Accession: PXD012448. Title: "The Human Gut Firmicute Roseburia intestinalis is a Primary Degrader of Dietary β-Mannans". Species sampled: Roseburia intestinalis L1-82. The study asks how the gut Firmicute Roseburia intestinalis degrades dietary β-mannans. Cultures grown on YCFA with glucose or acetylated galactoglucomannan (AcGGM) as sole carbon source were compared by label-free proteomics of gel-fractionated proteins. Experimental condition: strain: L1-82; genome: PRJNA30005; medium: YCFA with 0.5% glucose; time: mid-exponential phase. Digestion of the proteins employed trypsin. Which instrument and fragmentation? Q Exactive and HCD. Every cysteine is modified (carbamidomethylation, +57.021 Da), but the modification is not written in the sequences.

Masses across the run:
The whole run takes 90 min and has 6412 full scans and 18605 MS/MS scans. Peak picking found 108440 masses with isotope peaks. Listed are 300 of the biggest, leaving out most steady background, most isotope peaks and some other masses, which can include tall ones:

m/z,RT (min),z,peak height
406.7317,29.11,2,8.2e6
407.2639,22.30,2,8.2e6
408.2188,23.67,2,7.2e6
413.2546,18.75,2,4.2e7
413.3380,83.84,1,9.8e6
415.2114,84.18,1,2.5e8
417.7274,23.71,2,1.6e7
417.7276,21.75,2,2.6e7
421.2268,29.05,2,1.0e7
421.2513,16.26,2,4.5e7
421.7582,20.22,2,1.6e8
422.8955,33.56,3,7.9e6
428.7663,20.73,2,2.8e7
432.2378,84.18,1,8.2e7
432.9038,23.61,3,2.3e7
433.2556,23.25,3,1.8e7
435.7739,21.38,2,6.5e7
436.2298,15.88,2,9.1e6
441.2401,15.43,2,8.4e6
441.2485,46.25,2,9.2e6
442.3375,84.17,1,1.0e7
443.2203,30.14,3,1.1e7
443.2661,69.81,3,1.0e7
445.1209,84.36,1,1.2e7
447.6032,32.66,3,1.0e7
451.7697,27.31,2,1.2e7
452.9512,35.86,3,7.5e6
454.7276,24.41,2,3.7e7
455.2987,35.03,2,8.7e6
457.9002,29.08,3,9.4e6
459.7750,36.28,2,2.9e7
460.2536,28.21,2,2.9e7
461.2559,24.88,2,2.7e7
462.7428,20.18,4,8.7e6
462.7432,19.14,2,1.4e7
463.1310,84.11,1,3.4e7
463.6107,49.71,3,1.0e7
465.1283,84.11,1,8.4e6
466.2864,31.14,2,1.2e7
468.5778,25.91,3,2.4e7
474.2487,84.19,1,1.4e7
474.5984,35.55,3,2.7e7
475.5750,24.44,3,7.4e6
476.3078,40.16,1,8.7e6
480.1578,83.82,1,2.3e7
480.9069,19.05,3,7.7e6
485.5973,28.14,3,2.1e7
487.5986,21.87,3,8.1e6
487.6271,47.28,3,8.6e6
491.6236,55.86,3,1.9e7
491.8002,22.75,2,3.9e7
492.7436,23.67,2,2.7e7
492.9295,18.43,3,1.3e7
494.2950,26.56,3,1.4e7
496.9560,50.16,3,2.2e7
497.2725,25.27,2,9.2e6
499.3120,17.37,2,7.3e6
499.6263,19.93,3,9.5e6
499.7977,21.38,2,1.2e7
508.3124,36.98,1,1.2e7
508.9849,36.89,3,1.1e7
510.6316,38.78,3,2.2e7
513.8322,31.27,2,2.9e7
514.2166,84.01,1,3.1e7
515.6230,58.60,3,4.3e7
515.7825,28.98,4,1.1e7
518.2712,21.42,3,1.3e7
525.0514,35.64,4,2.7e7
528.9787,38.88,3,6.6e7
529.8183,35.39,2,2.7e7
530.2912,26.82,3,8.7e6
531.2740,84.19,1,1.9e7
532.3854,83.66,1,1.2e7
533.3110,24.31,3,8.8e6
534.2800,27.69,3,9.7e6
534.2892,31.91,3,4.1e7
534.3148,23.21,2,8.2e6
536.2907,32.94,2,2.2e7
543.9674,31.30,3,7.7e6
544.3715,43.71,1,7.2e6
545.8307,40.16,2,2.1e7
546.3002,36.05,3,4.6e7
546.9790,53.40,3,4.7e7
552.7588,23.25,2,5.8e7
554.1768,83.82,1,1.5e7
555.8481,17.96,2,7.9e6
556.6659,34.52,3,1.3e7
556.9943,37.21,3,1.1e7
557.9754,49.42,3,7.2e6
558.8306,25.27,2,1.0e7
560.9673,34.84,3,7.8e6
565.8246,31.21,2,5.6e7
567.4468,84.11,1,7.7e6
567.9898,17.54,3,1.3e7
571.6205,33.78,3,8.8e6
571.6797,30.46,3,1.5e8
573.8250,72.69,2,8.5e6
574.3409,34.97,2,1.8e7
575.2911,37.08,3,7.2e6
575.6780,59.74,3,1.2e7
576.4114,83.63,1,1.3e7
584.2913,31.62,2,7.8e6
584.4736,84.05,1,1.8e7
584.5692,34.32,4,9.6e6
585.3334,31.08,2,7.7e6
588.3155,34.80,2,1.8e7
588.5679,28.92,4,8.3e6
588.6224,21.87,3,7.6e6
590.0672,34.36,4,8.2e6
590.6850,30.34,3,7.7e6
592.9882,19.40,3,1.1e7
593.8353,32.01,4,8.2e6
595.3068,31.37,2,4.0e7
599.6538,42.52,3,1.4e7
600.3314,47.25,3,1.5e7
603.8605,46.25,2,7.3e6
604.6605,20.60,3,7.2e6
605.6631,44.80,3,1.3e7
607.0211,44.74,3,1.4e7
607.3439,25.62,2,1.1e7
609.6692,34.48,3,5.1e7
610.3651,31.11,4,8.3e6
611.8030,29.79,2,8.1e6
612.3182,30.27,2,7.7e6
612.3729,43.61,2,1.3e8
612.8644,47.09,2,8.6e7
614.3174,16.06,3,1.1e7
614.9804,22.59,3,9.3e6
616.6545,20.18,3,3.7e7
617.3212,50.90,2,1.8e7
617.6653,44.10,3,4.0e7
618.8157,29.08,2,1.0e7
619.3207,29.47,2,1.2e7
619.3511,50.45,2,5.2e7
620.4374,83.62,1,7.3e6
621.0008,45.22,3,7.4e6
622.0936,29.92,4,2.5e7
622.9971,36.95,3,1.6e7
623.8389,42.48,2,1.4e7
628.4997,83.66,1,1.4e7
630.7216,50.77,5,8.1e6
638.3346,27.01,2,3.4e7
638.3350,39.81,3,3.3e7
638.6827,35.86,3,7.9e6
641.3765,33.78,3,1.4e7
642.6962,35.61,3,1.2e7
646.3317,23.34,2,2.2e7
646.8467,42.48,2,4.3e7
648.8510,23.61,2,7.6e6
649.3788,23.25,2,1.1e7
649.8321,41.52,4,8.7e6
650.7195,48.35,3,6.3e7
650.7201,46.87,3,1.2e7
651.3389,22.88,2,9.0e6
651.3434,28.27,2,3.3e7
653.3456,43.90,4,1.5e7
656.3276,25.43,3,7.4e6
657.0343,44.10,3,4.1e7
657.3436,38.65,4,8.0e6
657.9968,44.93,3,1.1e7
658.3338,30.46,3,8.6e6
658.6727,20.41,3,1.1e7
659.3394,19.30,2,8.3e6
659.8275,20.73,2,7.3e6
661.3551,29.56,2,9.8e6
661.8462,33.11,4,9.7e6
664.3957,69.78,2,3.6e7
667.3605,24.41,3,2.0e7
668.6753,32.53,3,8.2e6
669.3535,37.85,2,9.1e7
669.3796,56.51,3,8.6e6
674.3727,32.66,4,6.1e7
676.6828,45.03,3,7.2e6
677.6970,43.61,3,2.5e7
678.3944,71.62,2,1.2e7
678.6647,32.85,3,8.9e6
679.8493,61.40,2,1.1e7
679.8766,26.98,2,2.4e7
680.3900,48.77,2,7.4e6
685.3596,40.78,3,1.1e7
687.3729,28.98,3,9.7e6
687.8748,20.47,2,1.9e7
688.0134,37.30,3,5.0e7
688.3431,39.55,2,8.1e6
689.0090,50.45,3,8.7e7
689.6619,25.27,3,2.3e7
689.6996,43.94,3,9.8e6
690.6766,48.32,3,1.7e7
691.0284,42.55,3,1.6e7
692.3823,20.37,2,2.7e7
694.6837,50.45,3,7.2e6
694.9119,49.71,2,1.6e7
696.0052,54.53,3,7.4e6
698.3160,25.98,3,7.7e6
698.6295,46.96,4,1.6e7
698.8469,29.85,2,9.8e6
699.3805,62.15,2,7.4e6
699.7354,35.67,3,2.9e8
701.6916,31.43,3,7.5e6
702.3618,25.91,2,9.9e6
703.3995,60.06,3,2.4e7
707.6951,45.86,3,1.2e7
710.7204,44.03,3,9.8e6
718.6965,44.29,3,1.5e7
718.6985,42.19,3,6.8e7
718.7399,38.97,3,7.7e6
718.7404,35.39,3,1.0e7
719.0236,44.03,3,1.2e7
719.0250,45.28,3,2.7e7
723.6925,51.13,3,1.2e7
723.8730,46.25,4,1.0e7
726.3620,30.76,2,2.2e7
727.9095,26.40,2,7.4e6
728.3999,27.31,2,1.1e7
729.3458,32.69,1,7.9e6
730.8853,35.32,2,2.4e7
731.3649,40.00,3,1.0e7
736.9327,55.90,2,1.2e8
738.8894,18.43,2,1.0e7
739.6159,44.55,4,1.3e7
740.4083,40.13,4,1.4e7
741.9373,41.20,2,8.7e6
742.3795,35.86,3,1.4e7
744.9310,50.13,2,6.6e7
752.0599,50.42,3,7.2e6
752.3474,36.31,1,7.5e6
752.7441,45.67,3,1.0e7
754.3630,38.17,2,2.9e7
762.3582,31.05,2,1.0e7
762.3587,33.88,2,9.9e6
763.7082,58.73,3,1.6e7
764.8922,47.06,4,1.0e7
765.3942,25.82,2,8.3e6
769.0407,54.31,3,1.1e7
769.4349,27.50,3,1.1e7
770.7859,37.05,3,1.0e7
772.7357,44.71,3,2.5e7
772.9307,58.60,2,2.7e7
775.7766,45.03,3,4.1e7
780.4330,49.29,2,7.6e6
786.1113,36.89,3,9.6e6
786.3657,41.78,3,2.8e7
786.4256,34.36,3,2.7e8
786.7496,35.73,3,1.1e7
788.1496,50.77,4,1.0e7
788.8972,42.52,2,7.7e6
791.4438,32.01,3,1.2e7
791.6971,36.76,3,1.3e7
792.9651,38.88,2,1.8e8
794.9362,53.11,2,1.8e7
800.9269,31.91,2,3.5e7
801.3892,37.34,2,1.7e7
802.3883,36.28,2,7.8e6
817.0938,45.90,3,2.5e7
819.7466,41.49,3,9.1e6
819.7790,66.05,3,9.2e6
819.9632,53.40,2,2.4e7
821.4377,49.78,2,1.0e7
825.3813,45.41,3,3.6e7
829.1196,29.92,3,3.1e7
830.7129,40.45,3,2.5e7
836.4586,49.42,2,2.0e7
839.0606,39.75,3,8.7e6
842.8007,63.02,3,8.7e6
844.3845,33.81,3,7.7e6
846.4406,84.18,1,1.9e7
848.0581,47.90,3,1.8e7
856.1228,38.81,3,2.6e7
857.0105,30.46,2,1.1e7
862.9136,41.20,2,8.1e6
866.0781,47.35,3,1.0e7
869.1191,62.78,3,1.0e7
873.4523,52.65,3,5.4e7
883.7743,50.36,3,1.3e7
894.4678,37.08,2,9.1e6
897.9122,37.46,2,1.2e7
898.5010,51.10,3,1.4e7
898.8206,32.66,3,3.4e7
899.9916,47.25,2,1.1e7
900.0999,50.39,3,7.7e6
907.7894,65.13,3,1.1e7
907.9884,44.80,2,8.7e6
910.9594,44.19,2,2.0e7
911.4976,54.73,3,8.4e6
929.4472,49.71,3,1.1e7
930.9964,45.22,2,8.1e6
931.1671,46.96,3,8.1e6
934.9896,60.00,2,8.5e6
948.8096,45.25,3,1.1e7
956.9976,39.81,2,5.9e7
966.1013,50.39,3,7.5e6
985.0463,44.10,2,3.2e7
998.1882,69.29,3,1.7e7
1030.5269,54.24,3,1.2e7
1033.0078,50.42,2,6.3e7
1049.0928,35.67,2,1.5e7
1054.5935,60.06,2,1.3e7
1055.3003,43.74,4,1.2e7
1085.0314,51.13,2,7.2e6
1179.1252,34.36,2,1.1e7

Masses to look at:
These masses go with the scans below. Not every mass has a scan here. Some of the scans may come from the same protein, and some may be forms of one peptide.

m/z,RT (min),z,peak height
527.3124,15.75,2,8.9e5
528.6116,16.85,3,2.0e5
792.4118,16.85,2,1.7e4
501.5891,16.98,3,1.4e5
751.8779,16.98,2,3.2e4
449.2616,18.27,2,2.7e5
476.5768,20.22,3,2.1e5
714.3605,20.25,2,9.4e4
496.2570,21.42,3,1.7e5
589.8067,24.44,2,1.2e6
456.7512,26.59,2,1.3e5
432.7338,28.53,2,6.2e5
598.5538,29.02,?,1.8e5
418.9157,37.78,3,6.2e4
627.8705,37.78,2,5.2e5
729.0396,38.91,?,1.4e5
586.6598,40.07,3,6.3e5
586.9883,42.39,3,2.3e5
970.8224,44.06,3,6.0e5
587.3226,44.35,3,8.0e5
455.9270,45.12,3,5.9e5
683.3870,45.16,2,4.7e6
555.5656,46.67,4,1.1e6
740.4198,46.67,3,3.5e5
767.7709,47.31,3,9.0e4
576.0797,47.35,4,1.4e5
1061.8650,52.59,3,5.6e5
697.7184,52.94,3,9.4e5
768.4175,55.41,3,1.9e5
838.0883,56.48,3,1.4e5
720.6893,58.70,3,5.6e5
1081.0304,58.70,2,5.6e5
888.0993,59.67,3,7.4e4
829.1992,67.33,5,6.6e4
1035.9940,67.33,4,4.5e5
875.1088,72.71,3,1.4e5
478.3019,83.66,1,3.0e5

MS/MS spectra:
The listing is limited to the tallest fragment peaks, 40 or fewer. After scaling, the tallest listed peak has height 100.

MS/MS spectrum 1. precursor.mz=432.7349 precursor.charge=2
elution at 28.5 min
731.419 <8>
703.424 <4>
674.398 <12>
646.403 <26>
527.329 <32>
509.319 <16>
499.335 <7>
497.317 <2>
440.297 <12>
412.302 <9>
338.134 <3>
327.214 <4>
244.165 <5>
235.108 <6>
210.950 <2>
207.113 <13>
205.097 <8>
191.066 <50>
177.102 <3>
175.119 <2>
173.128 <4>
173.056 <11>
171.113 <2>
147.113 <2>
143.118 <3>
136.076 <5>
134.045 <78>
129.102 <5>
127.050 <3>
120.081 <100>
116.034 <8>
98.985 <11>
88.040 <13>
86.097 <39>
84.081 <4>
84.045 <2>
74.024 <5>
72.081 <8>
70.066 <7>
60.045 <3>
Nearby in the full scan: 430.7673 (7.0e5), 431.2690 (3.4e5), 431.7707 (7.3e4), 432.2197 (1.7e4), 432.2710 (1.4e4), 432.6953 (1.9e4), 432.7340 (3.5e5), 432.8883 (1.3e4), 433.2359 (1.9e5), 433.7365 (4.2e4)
Identified fragments:
imm(F) 120.08
y1 134.05
y2 191.07
imm(L/I) 86.10
b5 527.33
a6 646.40
b5-H2O 509.32
imm(D) 88.04
SF-CO internal 207.11
b4 440.30
b6 674.40
y2-H2O 173.06
a4 412.30
FG internal 205.10
y1-H2O 116.03
b7 731.42
a5 499.34
SF internal 235.11
a7 703.42
b3 327.21
y3 338.13
imm(S) 60.05
IG-CO internal 143.12
FG-CO internal 177.10
IG internal 171.11
Best hit: RIGISFGD (prob. 99%)

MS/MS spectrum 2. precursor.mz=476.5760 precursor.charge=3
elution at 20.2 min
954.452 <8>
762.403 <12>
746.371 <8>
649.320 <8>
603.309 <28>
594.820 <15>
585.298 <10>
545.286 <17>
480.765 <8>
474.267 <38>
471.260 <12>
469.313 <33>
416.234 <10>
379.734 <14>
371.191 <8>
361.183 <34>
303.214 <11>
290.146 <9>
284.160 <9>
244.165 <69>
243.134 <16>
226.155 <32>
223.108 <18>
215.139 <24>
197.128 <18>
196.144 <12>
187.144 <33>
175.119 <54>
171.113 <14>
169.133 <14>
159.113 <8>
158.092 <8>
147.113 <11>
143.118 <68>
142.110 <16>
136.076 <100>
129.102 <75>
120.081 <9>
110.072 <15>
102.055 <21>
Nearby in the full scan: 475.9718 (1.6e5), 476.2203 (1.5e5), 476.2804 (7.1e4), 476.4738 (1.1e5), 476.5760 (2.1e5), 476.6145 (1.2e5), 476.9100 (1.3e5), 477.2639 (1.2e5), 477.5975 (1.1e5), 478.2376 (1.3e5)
Identified fragments:
imm(Y) 136.08
y1 175.12
y4 474.27
y3 361.18
y5 603.31
imm(E) 102.06
y5-H2O 585.30
y2 290.15
PSV internal 284.16
y1-NH3 158.09
b8 954.45
PSVS internal 371.19
Best hit: KYPSVSYEIADR (prob. 90%)

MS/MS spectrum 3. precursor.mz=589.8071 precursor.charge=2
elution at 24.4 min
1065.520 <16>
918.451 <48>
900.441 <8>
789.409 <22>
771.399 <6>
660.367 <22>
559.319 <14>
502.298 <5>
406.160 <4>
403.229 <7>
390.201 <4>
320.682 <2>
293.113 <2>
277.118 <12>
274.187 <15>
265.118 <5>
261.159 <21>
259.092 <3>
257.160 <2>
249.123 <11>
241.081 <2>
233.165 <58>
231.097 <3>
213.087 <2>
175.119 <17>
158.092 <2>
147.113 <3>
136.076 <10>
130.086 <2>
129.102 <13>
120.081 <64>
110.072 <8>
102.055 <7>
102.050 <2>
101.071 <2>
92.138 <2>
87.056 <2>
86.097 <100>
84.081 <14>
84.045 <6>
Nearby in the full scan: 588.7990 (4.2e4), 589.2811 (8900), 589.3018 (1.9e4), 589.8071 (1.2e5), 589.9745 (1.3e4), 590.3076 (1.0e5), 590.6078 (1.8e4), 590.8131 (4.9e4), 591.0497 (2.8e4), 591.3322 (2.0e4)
Identified fragments:
imm(L/I) 86.10
imm(F) 120.08
a2 233.17
y8 918.45
y6 660.37
y7 789.41
b2 261.16
y1 175.12
y9 1065.52
y2 274.19
y5 559.32
FE internal 277.12
FE-CO internal 249.12
y8-H2O 900.44
y3 403.23
imm(E) 102.06
y7-H2O 771.40
imm(E-H2O) 84.05
y4 502.30
FEE internal 406.16
b3 390.20
EE internal 259.09
ET internal 231.10
EE-H2O internal 241.08
y1-NH3 158.09
ET-H2O internal 213.09
y2-NH3 257.16
Best hit: IFEETGVEVR (prob. 99%)

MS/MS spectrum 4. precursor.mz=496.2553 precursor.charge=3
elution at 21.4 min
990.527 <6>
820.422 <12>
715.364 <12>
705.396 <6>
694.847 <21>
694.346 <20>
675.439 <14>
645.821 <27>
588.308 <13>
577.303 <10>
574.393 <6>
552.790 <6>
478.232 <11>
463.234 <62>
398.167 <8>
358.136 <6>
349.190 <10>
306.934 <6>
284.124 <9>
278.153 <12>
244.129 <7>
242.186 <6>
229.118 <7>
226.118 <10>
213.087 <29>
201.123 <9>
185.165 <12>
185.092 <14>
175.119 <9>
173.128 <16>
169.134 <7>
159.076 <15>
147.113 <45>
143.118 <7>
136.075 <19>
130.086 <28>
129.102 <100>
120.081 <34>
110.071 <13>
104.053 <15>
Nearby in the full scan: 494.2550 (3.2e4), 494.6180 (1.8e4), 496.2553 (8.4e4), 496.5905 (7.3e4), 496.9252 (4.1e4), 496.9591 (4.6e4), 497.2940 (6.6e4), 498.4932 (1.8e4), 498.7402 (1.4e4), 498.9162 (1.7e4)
Identified fragments:
y1-H2O 129.10
y13+++ 463.23
y1 147.11
y1-NH3 130.09
y12++ 645.82
y13++ 13C 694.85
y13++ 694.35
imm(M) 104.05
y11++ 588.31
y7 820.42
y2 278.15
y4 478.23
y3 349.19
y5 577.30
PDA internal 284.12
PDAN internal 398.17
a2 169.13
y9 990.53
y10++ 552.79
DANG internal 358.14
y6 705.40
Best hit: VPDANGLDKVEAMK (prob. 90%)

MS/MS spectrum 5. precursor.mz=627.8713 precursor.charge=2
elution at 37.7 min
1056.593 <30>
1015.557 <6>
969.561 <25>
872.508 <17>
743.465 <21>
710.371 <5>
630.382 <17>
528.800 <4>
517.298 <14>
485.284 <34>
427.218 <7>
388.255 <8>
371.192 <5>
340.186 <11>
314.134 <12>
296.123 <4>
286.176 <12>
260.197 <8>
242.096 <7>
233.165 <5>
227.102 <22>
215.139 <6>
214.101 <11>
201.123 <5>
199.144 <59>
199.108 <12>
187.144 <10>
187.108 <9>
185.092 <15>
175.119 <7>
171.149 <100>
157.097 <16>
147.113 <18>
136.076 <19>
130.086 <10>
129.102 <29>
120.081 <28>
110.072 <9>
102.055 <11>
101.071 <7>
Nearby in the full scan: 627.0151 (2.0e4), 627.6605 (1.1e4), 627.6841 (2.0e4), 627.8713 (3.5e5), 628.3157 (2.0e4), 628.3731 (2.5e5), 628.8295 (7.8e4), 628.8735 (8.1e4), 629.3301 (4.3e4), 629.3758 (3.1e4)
Identified fragments:
a2 171.15
b2 199.14
y8++ 485.28
y9 1056.59
y1-H2O 129.10
y8 969.56
PE internal 227.10
y6 743.47
y1 147.11
y5 630.38
y7 872.51
SP-CO internal 157.10
SP internal 185.09
y4 517.30
b3 286.18
SPE internal 314.13
PE-CO internal 199.11
imm(E) 102.06
PEL internal 340.19
y1-NH3 130.09
VS internal 187.11
y2 260.20
y3 388.26
imm(Q) 101.07
SPEL internal 427.22
LEQ internal 371.19
PELLEQ internal 710.37
SPE-H2O internal 296.12
y9++ 528.80
Best hit: VVSPELLEQLK (prob. 99%)

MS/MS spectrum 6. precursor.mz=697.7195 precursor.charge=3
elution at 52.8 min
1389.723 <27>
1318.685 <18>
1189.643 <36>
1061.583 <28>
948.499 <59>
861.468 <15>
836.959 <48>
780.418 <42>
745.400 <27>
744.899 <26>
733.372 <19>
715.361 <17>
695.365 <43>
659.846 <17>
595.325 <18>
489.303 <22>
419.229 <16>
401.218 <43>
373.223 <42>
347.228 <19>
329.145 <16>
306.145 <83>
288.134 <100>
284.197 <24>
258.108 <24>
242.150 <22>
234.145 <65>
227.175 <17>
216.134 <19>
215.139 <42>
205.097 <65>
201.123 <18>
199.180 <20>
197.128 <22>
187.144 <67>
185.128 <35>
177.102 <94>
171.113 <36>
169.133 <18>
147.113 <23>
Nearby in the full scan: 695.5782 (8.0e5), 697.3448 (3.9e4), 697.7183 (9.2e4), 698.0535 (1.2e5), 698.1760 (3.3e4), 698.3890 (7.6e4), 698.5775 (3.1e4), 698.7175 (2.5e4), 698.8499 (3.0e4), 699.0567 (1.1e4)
Identified fragments:
b3-H2O 288.13
a2 177.10
b3 306.15
TI-CO internal 187.14
y2 234.15
b2 205.10
y9 948.50
y17++ 836.96
y14++ 695.37
b4-H2O 401.22
y16++ 780.42
TI internal 215.14
y12 1189.64
AV internal 171.11
LA internal 185.13
y10 1061.58
y14 1389.72
y15++ 13C 745.40
y15++ 744.90
LAV internal 284.20
AEG internal 258.11
y1 147.11
TI-H2O internal 197.13
AVA internal 242.15
y5 489.30
IL-CO internal 199.18
y2-H2O 216.13
y3 347.23
y7 733.37
y13 1318.69
y12++ 595.33
y4-NH3++ 201.12
y13++ 659.85
IL internal 227.18
y7-H2O 715.36
AEGA internal 329.15
b4 419.23
y8 861.47
Best hit: GFTILAVAEGAISKEDAALSK (prob. 99%)

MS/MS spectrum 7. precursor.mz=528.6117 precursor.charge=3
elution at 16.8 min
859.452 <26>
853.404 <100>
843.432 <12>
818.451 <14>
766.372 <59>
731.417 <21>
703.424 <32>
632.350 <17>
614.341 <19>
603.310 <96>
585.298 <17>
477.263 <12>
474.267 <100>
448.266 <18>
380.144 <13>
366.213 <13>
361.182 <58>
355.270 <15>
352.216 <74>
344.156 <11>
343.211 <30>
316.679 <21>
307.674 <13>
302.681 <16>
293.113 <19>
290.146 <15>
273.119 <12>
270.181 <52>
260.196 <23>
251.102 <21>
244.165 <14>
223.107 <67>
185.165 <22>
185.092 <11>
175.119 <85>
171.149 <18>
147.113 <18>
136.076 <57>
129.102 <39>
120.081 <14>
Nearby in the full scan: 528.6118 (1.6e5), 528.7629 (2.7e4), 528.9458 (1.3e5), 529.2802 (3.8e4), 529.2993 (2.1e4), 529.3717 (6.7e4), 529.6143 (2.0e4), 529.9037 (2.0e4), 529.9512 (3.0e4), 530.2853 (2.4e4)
Relative to scan 2, the neutral mass is about 156.11 Da heavier. The peaks in common include that scan's y1, y2, y3, y4 and y5.
Identified fragments:
y4 474.27
y7 853.40
y5 603.31
y1 175.12
SY-CO internal 223.11
y6 766.37
y3 361.18
imm(Y) 136.08
a6 703.42
b5++ 316.68
b6 731.42
SY internal 251.10
b5-H2O 614.34
YE internal 293.11
b3 448.27
y5-H2O 585.30
b5 632.35
y2 290.15
b7 818.45
b6++ 366.21
b5-H2O++ 307.67
SYE internal 380.14
y2-NH3 273.12
y3-NH3 344.16
PS internal 185.09
Best hit: RKYPSVSYEIADR (prob. 99%)

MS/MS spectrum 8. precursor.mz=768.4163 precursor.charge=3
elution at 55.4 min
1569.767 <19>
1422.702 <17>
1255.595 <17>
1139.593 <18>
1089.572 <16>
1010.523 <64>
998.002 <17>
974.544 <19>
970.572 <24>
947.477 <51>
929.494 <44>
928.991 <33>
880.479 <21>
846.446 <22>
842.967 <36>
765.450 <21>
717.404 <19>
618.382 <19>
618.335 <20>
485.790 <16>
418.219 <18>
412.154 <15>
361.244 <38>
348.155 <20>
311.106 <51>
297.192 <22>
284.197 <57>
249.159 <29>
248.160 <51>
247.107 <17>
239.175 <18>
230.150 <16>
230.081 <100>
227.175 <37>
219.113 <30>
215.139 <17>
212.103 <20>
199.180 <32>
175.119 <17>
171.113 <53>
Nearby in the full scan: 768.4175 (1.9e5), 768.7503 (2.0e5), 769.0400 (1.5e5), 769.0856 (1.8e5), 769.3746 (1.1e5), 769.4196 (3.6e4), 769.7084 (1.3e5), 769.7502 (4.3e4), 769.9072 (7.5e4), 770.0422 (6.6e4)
Identified fragments:
y18++ 1010.52
b3 284.20
b2 171.11
y2 248.16
y17++ 13C 929.49
y3 361.24
y15++ 842.97
y17++ 928.99
y7 765.45
y8 880.48
y12-NH3++ 618.34
y6 618.38
y11 1139.59
y2-H2O 230.15
Best hit: GLIYGDYRLLTSADFSGILTK (prob. 99%)
Another precursor seems to contribute: YM[+15.9949]TPGGIFDAFDKEVTVWGR [z=3] - y1 175.12, b2 311.11, b3 412.15, y3 418.22, y6 717.40, y7 846.45, y8 974.54, y9 1089.57, y12 1422.70, y13 1569.77

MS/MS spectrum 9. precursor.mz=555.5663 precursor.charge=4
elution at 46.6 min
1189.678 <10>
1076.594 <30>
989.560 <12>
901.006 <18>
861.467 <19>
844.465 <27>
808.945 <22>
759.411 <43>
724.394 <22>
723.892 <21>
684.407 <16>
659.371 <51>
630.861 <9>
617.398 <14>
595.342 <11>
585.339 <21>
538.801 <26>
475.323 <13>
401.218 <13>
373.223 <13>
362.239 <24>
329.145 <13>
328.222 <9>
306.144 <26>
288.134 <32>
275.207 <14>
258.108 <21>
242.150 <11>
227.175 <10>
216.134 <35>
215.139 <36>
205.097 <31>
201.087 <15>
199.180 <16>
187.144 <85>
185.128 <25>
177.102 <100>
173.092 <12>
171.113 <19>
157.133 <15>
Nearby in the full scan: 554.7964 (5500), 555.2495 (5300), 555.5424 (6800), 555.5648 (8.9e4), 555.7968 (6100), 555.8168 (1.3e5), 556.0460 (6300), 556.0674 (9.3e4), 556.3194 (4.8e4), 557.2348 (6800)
Relative to scan 6, the neutral mass is about 128.10 Da heavier. The peaks in common include that scan's b2 and b3. Moved by the same mass: scan 6's y1 to 275.21 (y2 here), y2 to 362.24 (y3 here), y3 to 475.32 (y4 here), y5 to 617.40 (y6 here), y7 to 861.47 (y8 here).
Identified fragments:
a2 177.10
TI-CO internal 187.14
y13++ 659.37
y15++ 759.41
TI internal 215.14
SK internal 216.13
b3-H2O 288.13
b2 205.10
y10 1076.59
y17++ 844.47
b3 306.14
y10++ 538.80
LA internal 185.13
y3 362.24
y16++ 808.95
y14++ 13C 724.39
AEG internal 258.11
y14++ 723.89
b6-H2O 585.34
y8 861.47
AV internal 171.11
y18++ 901.01
IL-CO internal 199.18
b7-H2O 684.41
LA-CO internal 157.13
AE internal 201.09
y6 617.40
y2 275.21
y4 475.32
AEGA internal 329.15
b4-H2O 401.22
y9 989.56
AE-CO internal 173.09
y11++ 595.34
AVA internal 242.15
IL internal 227.18
y11 1189.68
TIL internal 328.22
y12++ 630.86
Best hit: GFTILAVAEGAISKEDAALSKK (prob. 99%)

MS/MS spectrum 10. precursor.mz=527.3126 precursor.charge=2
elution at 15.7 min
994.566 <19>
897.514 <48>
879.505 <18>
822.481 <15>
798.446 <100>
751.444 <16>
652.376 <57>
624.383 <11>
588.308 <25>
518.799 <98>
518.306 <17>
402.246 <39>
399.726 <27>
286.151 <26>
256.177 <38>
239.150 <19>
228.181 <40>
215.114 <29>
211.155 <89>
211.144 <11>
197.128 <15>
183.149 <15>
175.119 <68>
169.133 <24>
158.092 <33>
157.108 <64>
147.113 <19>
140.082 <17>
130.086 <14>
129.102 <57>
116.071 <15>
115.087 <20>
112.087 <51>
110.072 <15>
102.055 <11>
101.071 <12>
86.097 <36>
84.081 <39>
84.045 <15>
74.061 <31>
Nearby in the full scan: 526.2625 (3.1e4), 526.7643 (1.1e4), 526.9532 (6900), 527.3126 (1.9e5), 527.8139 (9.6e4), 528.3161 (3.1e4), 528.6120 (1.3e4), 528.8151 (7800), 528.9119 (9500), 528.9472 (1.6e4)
Identified fragments:
y8 798.45
prec-NH3++ 518.80
y1 175.12
y1-H2O 157.11
b6 652.38
imm(R-NH3) 112.09
y9 897.51
a2 228.18
y4 402.25
b2 256.18
imm(L/I) 86.10
y1-NH3 158.09
y2-NH3 215.11
y8++ 399.73
y3-NH3 286.15
y6 588.31
VP-CO internal 169.13
b2-NH3 239.15
b9 879.51
prec-H2O++ 518.31
b7 751.44
imm(E-H2O) 84.05
VP internal 197.13
PL-CO internal 183.15
b8 822.48
PL internal 211.14
a6 624.38
imm(E) 102.06
Best hit: RVPLGEVAGR (prob. 99%)

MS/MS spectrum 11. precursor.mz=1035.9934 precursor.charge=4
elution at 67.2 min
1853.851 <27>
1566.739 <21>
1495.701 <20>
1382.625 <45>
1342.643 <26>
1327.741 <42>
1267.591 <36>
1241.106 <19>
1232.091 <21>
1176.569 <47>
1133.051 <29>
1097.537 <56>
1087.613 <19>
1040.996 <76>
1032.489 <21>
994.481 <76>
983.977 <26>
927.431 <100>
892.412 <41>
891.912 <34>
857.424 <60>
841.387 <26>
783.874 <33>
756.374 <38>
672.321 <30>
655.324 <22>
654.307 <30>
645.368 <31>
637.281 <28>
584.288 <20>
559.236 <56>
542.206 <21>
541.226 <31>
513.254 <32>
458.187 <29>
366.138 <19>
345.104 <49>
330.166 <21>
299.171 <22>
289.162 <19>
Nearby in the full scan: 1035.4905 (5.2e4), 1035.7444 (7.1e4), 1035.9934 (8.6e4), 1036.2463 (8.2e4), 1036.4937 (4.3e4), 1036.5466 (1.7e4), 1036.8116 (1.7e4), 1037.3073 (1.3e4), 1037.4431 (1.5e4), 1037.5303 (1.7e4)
Identified fragments:
y17++ 927.43
y19++ 1041.00
y9 994.48
y8 857.42
b5 559.24
y20++ 1097.54
DND internal 345.10
y22++ 1176.57
y12 1382.63
b8 892.41
y7 756.37
y11 1267.59
y16++ 891.91
y14++ 783.87
y4 513.25
b5-H2O 541.23
b6-H2O 654.31
b6 672.32
y21++ 1133.05
IDND internal 458.19
y17 1853.85
y25++ 1342.64
y15++ 841.39
y18++ 983.98
y6 655.32
AIN internal 299.17
y19-NH3++ 1032.49
b5-NH3 542.21
y14 1566.74
y23-NH3++ 1232.09
b3 330.17
y13 1495.70
y5 584.29
y2 289.16
Best hit: TIDNDIYGTDVTFGFQSAINIATDAIDCIHTTAASHNR picked at isotope +2 (prob. 98%)

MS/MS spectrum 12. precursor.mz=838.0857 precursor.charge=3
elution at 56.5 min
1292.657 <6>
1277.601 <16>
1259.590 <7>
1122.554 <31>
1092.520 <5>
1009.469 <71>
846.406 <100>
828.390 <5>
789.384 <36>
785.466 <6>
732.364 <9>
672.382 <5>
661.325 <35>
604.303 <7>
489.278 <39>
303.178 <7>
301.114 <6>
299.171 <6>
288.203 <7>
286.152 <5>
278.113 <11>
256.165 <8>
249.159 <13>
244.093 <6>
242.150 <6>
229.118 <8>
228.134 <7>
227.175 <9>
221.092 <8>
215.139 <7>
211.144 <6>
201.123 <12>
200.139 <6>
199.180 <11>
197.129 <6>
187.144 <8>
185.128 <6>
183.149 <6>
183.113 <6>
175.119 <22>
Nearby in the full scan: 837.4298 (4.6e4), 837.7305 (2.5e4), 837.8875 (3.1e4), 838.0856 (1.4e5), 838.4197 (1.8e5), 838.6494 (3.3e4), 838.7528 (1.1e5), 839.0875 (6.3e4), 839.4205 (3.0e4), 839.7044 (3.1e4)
Identified fragments:
y9 846.41
y10 1009.47
y4 489.28
y8 789.38
y6 661.33
y11 1122.55
y1 175.12
b14 1277.60
LS internal 201.12
IL-CO internal 199.18
YGG internal 278.11
y7 732.36
IL internal 227.18
YG internal 221.09
LD internal 229.12
b3 256.17
y2 303.18
b14-H2O 1259.59
VQ internal 228.13
y5 604.30
y13 1292.66
DGA internal 244.09
DGAG internal 301.11
LS-H2O internal 183.11
VQ-CO internal 200.14
AL internal 185.13
GAGI internal 299.17
AGI internal 242.15
b11 1092.52
y2-NH3 286.15
y9-H2O 828.39
Best hit: AALSDTFSALDGAGILYGGAGDSVQR (prob. 99%)

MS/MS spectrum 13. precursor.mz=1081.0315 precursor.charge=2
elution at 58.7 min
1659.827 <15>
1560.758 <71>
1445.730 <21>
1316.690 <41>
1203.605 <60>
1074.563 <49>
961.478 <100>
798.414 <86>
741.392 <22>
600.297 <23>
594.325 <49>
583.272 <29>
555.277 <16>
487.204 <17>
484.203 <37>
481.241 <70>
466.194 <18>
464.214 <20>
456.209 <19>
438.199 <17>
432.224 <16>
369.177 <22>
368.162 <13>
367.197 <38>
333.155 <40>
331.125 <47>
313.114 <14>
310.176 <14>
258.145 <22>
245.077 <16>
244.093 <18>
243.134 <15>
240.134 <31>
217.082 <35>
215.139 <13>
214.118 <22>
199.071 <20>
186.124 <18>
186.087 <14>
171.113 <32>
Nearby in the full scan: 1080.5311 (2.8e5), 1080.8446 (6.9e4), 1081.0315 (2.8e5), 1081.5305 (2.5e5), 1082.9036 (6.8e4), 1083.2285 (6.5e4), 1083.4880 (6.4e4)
Identified fragments:
y8 961.48
y7 798.41
y13 1560.76
y4 481.24
y10 1203.61
y9 1074.56
y5 594.33
SEN internal 331.13
y11 1316.69
y3 367.20
b5-NH3 484.20
SE internal 217.08
b2 171.11
b3-H2O 240.13
b6-NH3 583.27
b6 600.30
y6 741.39
b3 258.15
NV internal 214.12
b4-H2O 369.18
y12 1445.73
SE-H2O internal 199.07
y4-NH3 464.21
EN internal 244.09
NV-CO internal 186.12
DELE internal 487.20
DE internal 245.08
GFLN internal 432.22
y14 1659.83
EL internal 243.13
SEN-H2O internal 313.11
y2 310.18
YGF internal 368.16
EL-CO internal 215.14
Best hit: GLSENVDELEIYGFLNGYK picked at isotope +1 (prob. 99%)

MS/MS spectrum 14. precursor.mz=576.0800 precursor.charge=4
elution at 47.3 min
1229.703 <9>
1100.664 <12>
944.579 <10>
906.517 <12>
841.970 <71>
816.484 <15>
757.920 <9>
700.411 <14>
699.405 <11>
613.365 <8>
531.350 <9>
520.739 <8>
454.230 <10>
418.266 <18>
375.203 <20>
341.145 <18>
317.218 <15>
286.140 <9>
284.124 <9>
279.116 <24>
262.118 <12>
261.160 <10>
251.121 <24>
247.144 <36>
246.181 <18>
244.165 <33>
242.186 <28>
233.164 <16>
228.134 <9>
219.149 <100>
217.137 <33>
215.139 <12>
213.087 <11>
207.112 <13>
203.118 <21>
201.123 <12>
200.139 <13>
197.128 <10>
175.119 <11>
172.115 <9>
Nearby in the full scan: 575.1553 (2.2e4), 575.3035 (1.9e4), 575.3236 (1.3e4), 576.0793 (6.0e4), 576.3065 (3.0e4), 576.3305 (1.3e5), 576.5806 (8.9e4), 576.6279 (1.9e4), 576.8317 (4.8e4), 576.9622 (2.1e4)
Identified fragments:
a2 219.15
y17++ 841.97
b2 247.14
LK internal 242.19
FM-CO internal 251.12
FM internal 279.12
y2 246.18
PADG internal 341.15
y4 418.27
y8 816.48
y3 317.22
y14++ 700.41
y4-NH3++ 201.12
y11 1100.66
LT internal 215.14
y9 944.58
LT-H2O internal 197.13
PADGI internal 454.23
DGI internal 286.14
PAD internal 284.12
y12 1229.70
y5 531.35
y15++ 757.92
Best hit: VFMLKPADGIEGVKDAVLTAVK (prob. 99%)

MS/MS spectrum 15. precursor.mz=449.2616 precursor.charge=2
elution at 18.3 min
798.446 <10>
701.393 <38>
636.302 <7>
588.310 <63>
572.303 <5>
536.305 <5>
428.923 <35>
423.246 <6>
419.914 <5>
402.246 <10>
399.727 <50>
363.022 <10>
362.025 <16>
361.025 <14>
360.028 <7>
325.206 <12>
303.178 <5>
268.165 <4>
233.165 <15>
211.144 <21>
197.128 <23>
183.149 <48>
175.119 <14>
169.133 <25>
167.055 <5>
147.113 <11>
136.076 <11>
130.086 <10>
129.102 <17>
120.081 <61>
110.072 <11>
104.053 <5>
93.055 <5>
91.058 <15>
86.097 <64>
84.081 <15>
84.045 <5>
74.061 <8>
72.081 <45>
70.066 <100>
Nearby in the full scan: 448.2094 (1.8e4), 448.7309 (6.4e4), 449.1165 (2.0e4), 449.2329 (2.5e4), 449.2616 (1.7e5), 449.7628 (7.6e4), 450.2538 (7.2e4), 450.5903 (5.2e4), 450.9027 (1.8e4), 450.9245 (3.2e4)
Compared with scan 10, the neutral mass is about 156.10 Da lighter. The peaks in common include that scan's y1, y4, y6, y8 and y8++.
Identified fragments:
imm(P) 70.07
imm(L/I) 86.10
y6 588.31
y8++ 399.73
PL-CO internal 183.15
imm(V) 72.08
y7 701.39
a2 169.13
b2 197.13
PL internal 211.14
y1 175.12
y4 402.25
y8 798.45
imm(E-H2O) 84.05
y3 303.18
PLG internal 268.17
Best hit: VPLGEVAGR (prob. 99%)

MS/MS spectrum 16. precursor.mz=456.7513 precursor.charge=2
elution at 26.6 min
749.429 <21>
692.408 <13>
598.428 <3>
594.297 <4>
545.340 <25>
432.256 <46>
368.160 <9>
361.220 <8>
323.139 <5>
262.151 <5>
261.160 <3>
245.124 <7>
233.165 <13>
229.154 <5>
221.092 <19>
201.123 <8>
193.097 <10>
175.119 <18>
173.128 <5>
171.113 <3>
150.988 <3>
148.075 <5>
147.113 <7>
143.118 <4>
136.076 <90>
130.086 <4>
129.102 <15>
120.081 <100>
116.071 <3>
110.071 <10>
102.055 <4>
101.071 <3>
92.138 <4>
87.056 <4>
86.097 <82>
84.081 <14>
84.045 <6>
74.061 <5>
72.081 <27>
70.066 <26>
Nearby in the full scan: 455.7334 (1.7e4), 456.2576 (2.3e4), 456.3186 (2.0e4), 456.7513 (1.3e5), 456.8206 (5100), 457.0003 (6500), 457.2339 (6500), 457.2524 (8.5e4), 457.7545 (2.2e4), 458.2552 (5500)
Identified fragments:
imm(F) 120.08
imm(Y) 136.08
imm(L/I) 86.10
y4 432.26
imm(V) 72.08
y5 545.34
y7 749.43
b2 221.09
y1 175.12
FI-CO internal 233.17
y6 692.41
a2 193.10
b3 368.16
y3 361.22
y2-NH3 245.12
y2 262.15
AV-CO internal 143.12
FI internal 261.16
AV internal 171.11
Best hit: YGFIAVSR (prob. 99%)

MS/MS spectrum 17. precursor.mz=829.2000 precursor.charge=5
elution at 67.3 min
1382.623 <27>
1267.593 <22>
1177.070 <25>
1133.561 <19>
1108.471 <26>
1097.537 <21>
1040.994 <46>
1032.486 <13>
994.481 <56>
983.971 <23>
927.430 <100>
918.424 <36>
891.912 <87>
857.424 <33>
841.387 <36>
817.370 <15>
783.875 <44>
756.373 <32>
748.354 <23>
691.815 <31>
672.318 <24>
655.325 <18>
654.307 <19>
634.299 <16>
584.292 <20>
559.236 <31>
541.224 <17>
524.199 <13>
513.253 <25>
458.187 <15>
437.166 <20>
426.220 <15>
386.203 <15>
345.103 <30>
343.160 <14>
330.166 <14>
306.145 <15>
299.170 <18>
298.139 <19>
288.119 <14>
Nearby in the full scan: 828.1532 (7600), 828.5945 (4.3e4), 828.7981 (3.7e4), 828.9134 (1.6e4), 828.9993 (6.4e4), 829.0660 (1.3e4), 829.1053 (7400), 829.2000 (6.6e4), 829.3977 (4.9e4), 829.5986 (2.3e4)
Identified fragments:
y17++ 927.43
y16++ 891.91
y9 994.48
y19++ 1040.99
y14++ 783.88
y15++ 841.39
y17-H2O++ 918.42
y8 857.42
y7 756.37
b5 559.24
y12++ 691.82
DND internal 345.10
y12 1382.62
b10 1108.47
y4 513.25
b6 672.32
y18++ 983.97
y13++ 748.35
y11 1267.59
y20++ 1097.54
y5 584.29
YGTD internal 437.17
b6-H2O 654.31
AIN internal 299.17
y6 655.33
b5-H2O 541.22
y11++ 634.30
b7-H2O 817.37
SAIN internal 386.20
IDND internal 458.19
TFG internal 306.15
y3 426.22
ATD internal 288.12
IDN internal 343.16
b3 330.17
y19-NH3++ 1032.49
Best hit: TIDNDIYGTDVTFGFQSAINIATDAIDCIHTTAASHNR picked at isotope +3 (prob. 95%)

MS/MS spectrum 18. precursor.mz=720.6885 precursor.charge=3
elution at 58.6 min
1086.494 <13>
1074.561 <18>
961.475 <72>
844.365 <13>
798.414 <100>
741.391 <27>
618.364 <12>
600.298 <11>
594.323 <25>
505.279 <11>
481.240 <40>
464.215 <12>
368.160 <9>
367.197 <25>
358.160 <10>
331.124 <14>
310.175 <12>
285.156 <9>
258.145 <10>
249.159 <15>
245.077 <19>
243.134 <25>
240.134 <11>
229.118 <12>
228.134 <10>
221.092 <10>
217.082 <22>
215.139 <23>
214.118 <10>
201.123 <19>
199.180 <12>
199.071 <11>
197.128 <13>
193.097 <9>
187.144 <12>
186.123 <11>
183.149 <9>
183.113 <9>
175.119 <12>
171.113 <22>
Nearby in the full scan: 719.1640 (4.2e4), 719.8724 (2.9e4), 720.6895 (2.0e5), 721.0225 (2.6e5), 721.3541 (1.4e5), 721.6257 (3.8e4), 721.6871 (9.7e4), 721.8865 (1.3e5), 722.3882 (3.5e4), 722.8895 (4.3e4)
Identified fragments:
y7 798.41
y8 961.48
y4 481.24
y6 741.39
y3 367.20
EL internal 243.13
y5 594.32
EL-CO internal 215.14
b2 171.11
SE internal 217.08
LS internal 201.12
DE internal 245.08
y9 1074.56
SEN internal 331.12
b10 1086.49
b8 844.37
y4-NH3 464.22
y2 310.18
NV-CO internal 186.12
b6 600.30
b3-H2O 240.13
SE-H2O internal 199.07
YG internal 221.09
NV internal 214.12
LN internal 228.13
DEL internal 358.16
b3 258.15
YGF internal 368.16
LNG internal 285.16
YG-CO internal 193.10
LS-H2O internal 183.11
Best hit: GLSENVDELEIYGFLNGYK (prob. 99%)

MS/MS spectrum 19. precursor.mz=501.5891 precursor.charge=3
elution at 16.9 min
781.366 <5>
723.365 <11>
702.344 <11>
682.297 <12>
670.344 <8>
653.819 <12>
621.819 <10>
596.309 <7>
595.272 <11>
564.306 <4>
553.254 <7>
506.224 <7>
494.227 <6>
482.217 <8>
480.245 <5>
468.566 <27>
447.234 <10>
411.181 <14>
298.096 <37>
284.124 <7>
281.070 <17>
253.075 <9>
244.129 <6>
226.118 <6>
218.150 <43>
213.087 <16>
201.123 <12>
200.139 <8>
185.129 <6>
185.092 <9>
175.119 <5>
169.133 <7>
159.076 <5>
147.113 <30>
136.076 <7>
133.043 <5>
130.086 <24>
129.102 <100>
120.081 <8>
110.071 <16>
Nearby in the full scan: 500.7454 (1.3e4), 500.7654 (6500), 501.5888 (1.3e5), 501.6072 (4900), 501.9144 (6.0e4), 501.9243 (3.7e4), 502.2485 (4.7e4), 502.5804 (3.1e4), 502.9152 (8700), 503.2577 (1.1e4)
Compared with scan 4, the neutral mass is about 16.00 Da heavier. The peaks in common include that scan's y1. Moved by the same mass, divided by the ion's charge: that scan's y4 to 494.23, y11++ to 596.31, y12++ to 653.82, y13++ to 702.34, y13+++ to 468.57.
Identified fragments:
y1-H2O 129.10
y1 147.11
y13+++ 468.57
y1-NH3 130.09
y12++ 653.82
y13++ 702.34
y12-CH4SO++ 621.82
y13-CH4SO++ 670.34
y11++ 596.31
a2 169.13
y4 494.23
y11-CH4SO++ 564.31
Best hit: VPDANGLDKVEAM[+15.9949]K (prob. 90%)

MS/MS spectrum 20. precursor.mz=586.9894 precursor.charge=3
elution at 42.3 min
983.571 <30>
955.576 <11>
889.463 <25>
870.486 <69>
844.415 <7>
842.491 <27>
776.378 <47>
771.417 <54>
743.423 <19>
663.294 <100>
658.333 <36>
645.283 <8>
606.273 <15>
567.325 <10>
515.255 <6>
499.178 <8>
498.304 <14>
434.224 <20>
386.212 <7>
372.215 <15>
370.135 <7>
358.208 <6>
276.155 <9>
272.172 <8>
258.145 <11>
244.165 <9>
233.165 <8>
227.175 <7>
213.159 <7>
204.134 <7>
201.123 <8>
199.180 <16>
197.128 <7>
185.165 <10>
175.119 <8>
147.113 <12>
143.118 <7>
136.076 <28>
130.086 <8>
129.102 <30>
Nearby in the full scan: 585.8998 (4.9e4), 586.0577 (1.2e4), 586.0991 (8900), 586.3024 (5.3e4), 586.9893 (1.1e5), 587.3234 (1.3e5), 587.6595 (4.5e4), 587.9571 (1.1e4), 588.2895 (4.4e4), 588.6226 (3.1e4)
Identified fragments:
y7 663.29
b7 870.49
b6 771.42
y8 776.38
b5 658.33
b8 983.57
y1-H2O 129.10
a7 842.49
y9 889.46
y4 434.22
a6 743.42
IL-CO internal 199.18
y6 606.27
b4 498.30
y1 147.11
a8 955.58
y2-H2O 258.15
LV-CO internal 185.17
y2 276.16
y7-H2O 645.28
y1-NH3 130.09
b6++ 386.21
IL internal 227.18
LV internal 213.16
Best hit: LRLDCLVILGGN[+0.9840]GTEK (prob. 98%)

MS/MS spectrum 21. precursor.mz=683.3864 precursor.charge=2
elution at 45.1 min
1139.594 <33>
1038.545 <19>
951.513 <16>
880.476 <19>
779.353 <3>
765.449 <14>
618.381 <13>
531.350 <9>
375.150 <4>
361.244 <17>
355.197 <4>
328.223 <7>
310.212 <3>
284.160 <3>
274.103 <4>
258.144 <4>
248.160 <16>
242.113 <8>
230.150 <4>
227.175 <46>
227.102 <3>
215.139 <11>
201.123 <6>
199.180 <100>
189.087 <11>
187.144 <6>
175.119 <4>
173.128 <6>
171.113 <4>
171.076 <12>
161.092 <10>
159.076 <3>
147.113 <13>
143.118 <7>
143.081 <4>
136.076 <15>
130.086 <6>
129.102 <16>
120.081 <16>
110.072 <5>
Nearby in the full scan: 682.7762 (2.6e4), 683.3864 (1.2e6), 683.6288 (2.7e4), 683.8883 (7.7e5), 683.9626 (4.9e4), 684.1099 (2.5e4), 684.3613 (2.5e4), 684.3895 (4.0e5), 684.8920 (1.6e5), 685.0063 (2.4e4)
Relative to scan 8, this peptide measures about 937.47 Da lighter. The peaks in common include scan 8's y2, y3, y6, y7, y8 and y11.
Identified fragments:
a2 199.18
b2 227.18
y11 1139.59
y8 880.48
y10 1038.55
y3 361.24
y1-H2O 129.10
y9 951.51
imm(F) 120.08
y2 248.16
y7 765.45
y6 618.38
y1 147.11
TS-H2O internal 171.08
TS internal 189.09
LT internal 215.14
TS-CO internal 161.09
y5 531.35
b3 328.22
GI-CO internal 143.12
LT-CO internal 187.14
y1-NH3 130.09
SGI internal 258.14
y2-H2O 230.15
TSAD internal 375.15
SAD internal 274.10
GI internal 171.11
SA internal 159.08
b3-H2O 310.21
Best hit: LLTSADFSGILTK (prob. 99%)

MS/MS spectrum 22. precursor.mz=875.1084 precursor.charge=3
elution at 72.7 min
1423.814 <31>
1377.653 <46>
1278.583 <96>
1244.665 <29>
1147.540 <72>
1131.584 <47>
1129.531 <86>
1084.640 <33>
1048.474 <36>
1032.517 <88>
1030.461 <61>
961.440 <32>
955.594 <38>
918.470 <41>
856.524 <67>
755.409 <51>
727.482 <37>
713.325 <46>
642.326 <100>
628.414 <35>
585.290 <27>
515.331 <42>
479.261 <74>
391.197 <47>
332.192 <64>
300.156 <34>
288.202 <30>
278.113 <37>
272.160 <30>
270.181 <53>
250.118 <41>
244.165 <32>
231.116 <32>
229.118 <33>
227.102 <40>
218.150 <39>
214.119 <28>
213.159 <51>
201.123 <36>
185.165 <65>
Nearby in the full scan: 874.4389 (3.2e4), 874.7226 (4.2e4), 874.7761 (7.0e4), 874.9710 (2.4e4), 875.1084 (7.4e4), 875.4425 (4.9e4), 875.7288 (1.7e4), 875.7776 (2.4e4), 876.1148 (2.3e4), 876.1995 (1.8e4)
Identified fragments: nothing assigned
Best hit: none found
Several fragments fit a peptide of similar m/z: ALAM[+15.9949]KPELLLFDEPTSALDPELEVEVLNIIR [z=4] - y2 288.20, y4 515.33, y5 628.41, y6 727.48, y7 856.52, y8 955.59, y9 1084.64, y12 1423.81

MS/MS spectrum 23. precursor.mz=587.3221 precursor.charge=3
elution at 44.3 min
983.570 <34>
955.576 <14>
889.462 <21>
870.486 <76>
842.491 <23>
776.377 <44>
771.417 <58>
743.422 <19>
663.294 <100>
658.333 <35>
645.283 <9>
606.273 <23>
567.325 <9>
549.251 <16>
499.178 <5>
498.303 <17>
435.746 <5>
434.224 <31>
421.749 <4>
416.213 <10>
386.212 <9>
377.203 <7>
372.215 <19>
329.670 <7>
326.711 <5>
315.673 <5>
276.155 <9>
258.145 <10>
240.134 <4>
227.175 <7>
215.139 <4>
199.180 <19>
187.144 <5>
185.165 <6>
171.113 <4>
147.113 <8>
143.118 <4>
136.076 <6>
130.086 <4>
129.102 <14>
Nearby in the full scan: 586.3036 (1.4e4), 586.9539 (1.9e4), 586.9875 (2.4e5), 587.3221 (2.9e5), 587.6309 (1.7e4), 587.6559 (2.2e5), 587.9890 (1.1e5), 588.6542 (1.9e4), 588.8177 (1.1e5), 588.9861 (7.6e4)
Identified fragments:
y7 663.29
b7 870.49
b6 771.42
y8 776.38
b5 658.33
b8 983.57
y4 434.22
y6 606.27
a7 842.49
y9 889.46
a6 743.42
IL-CO internal 199.18
b4 498.30
y5 549.25
a8 955.58
y1-H2O 129.10
y4-H2O 416.21
y2-H2O 258.15
y7-H2O 645.28
b6++ 386.21
y2 276.16
y1 147.11
y3 377.20
b5++ 329.67
IL internal 227.18
b7++ 435.75
y1-NH3 130.09
LG internal 171.11
LG-CO internal 143.12
Best hit: LRLDCLVILGGN[+0.9840]GTEK picked at isotope +1 (prob. 90%)

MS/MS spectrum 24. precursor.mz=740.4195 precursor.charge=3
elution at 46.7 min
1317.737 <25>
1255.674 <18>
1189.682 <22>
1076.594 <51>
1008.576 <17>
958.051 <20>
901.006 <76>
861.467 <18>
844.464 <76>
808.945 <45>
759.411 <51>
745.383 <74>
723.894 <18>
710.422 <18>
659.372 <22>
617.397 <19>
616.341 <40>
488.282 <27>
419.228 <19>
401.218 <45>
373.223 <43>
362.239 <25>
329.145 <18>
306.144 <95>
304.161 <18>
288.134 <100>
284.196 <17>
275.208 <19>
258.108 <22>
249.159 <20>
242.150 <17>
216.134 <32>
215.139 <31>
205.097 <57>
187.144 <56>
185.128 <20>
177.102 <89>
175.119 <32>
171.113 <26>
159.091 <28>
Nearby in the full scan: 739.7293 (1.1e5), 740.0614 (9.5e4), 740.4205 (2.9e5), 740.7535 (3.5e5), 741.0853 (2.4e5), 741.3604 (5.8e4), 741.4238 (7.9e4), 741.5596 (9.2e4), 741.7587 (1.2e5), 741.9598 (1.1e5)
Same neutral mass as scan 9, in a different charge state and at about the same time. Recurring here: that scan's y10, y11, y13++, y14++, y15++, y16++, y17++ and y18++.
Identified fragments:
b3-H2O 288.13
b3 306.14
a2 177.10
y17++ 844.46
y18++ 901.01
b2 205.10
TI-CO internal 187.14
y10 1076.59
y15++ 759.41
y16++ 808.95
b4-H2O 401.22
SK internal 216.13
TI internal 215.14
AV internal 171.11
y3 362.24
y13 1317.74
y11 1189.68
AEG internal 258.11
y13++ 659.37
LA internal 185.13
b4 419.23
y2 275.21
y6 617.40
y8 861.47
y14++ 723.89
AEGA internal 329.15
LAV internal 284.20
AVA internal 242.15
Best hit: GFTILAVAEGAISKEDAALSKK (prob. 99%)

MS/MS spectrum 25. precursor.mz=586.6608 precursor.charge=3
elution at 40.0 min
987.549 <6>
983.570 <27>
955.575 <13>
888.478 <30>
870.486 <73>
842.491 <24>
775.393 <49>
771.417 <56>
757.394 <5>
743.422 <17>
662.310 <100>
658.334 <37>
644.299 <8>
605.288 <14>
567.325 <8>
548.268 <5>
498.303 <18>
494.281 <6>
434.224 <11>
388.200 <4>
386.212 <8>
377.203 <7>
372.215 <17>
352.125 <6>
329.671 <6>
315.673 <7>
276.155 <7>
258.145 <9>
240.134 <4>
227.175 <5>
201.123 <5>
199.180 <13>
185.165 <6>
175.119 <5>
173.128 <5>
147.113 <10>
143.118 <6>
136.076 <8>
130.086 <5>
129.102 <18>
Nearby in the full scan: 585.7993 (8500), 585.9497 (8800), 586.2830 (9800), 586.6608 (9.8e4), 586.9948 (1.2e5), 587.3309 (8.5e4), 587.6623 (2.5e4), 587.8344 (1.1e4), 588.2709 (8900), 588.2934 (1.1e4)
Relative to scan 20, the neutral mass is about 0.99 Da lighter. The peaks in common include that scan's b5, b6, b6++, b7, b8, y1, y2 and y4. Shifted by that mass: scan 20's y6 to 605.29, y7 to 662.31, y8 to 775.39, y9 to 888.48.
Identified fragments:
y7 662.31
b7 870.49
b6 771.42
y8 775.39
b5 658.33
y9 888.48
b8 983.57
a7 842.49
y1-H2O 129.10
b4 498.30
a6 743.42
y6 605.29
a8 955.58
IL-CO internal 199.18
y4 434.22
y1 147.11
y2-H2O 258.15
b6++ 386.21
y7-H2O 644.30
y3 377.20
y2 276.16
b5++ 329.67
y10++ 494.28
y10 987.55
y1-NH3 130.09
IL internal 227.18
y5 548.27
y8++ 388.20
Best hit: LRLDCLVILGGNGTEK (prob. 99%)

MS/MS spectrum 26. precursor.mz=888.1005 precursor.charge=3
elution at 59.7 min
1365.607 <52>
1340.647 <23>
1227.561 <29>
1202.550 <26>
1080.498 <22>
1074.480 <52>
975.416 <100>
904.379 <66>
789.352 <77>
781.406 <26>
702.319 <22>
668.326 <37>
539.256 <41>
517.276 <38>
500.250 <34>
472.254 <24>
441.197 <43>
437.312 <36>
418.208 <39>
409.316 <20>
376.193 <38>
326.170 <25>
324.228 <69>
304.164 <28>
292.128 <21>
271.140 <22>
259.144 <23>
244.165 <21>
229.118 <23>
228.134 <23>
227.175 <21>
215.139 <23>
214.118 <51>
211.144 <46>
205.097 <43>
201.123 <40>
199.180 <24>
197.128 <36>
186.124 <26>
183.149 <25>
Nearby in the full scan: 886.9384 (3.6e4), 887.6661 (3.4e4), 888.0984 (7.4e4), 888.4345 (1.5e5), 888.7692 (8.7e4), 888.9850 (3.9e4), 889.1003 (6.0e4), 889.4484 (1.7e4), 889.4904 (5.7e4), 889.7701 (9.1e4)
Identified fragments:
y9 975.42
y7 789.35
y8 904.38
y12 1365.61
y10 1074.48
VN internal 214.12
b2 205.10
PVED internal 441.20
y5 539.26
VE-CO internal 201.12
b4 418.21
b5 517.28
y4 376.19
PVEDLN internal 668.33
VP internal 197.13
b5-NH3 500.25
b3 304.16
y11 1202.55
VN-CO internal 186.12
PVE internal 326.17
VE internal 229.12
LN internal 228.13
y6 702.32
YQ internal 292.13
Best hit: GFVNVPVEDLNIYQVADSYYGSGR (prob. 99%)
Another precursor seems to contribute: IPLIIFSSLVNEEM[+15.9949]R [z=2] - b2 211.14, b3 324.23, b4 437.31, y9 1080.50, y10 1227.56, y11 1340.65

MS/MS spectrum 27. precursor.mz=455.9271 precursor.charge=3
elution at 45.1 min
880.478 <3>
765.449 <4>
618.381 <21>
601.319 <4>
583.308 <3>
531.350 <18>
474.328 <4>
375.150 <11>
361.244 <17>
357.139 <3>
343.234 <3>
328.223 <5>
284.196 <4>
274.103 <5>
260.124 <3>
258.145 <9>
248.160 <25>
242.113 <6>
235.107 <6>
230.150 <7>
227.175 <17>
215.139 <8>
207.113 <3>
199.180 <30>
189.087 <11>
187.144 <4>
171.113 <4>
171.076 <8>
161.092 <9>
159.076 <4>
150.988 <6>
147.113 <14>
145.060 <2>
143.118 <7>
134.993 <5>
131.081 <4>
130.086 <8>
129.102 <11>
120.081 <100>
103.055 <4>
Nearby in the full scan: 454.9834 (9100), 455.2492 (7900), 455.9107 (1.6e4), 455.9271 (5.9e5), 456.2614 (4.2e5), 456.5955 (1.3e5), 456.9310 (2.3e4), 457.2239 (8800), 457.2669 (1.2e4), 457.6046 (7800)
Same neutral mass as scan 21, at another charge and at about the same time. Shared peaks include that scan's b3, y1, y2, y3, y5, y6, y7 and y8.
Identified fragments:
imm(F) 120.08
a2 199.18
y2 248.16
y6 618.38
y5 531.35
b2 227.18
y3 361.24
y1 147.11
y1-H2O 129.10
TS internal 189.09
TSAD internal 375.15
SGI internal 258.15
TS-CO internal 161.09
TS-H2O internal 171.08
LT internal 215.14
y1-NH3 130.09
GI-CO internal 143.12
y2-H2O 230.15
FS internal 235.11
TSA-H2O internal 242.11
SAD internal 274.10
b3 328.22
LT-CO internal 187.14
GI internal 171.11
SA-CO internal 131.08
SA internal 159.08
GIL internal 284.20
y4 474.33
y7 765.45
b6 601.32
b6-H2O 583.31
y3-H2O 343.23
FS-CO internal 207.11
TSA internal 260.12
y8 880.48
SG internal 145.06
Best hit: LLTSADFSGILTK (prob. 99%)

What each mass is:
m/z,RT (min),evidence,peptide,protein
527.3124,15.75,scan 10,RVPLGEVAGR,pfkA
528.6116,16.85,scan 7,RKYPSVSYEIADR,pfkA
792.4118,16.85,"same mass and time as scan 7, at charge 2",RKYPSVSYEIADR,pfkA
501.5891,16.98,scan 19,VPDANGLDKVEAM[+15.9949]K,pfkA
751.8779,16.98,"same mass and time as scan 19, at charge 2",VPDANGLDKVEAM[+15.9949]K,pfkA
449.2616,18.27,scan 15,VPLGEVAGR,pfkA
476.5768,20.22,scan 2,KYPSVSYEIADR,pfkA
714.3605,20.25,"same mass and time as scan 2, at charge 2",KYPSVSYEIADR,pfkA
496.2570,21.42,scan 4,VPDANGLDKVEAMK,pfkA
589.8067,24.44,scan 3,IFEETGVEVR,pfkA
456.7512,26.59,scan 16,YGFIAVSR,capA
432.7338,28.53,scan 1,RIGISFGD,pfkA
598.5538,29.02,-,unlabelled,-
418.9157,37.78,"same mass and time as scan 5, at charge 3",VVSPELLEQLK,capA
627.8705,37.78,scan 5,VVSPELLEQLK,capA
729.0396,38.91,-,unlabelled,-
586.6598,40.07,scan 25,LRLDCLVILGGNGTEK,pfkA
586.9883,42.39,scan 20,LRLDCLVILGGN[+0.9840]GTEK,pfkA
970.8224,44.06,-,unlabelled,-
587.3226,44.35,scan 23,LRLDCLVILGGN[+0.9840]GTEK picked at isotope +1,pfkA
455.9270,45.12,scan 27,LLTSADFSGILTK,pfkA
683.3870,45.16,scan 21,LLTSADFSGILTK,pfkA
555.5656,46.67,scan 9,GFTILAVAEGAISKEDAALSKK,pfkA
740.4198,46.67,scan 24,GFTILAVAEGAISKEDAALSKK,pfkA
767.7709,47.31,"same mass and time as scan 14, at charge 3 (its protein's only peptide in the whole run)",VFMLKPADGIEGVKDAVLTAVK,"Hydrolyase, tartrate alpha subunit/fumarate domain protein, Fe-S type (C7GCI7) (rests on one peptide)"
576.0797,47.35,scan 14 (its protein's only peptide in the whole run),VFMLKPADGIEGVKDAVLTAVK,"Hydrolyase, tartrate alpha subunit/fumarate domain protein, Fe-S type (C7GCI7) (rests on one peptide)"
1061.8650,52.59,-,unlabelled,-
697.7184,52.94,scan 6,GFTILAVAEGAISKEDAALSK,pfkA
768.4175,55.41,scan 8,GLIYGDYRLLTSADFSGILTK,pfkA
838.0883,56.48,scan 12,AALSDTFSALDGAGILYGGAGDSVQR,capA
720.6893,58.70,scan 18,GLSENVDELEIYGFLNGYK,pfkA
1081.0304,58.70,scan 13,GLSENVDELEIYGFLNGYK picked at isotope +1,pfkA
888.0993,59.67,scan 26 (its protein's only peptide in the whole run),GFVNVPVEDLNIYQVADSYYGSGR,"ABC transporter, solute-binding protein (C7G906) (rests on one peptide)"
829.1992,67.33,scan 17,TIDNDIYGTDVTFGFQSAINIATDAIDCIHTTAASHNR picked at isotope +3,pfkA
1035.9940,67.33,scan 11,TIDNDIYGTDVTFGFQSAINIATDAIDCIHTTAASHNR picked at isotope +2,pfkA
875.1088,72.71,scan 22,unlabelled,-
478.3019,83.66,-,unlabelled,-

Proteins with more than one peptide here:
- Scans 1, 2, 3, 4, 6, 7, 8, 9, 10, 11, 13, 15, 17, 18, 19, 20, 21, 23, 24, 25 and 27: 14 peptides of ATP-dependent 6-phosphofructokinase (pfkA, C7GFD6). These scans cover residues 34-73, 90-103, 109-124, 142-179, 231-252, 261-283, 333-342 and 358-365 of its 365 residues.
- Scans 5, 12 and 16: 3 peptides of Bacterial capsule synthesis protein (capA, C7G6H3). These scans cover residues 148-158, 216-241 and 255-262 of its 429 residues.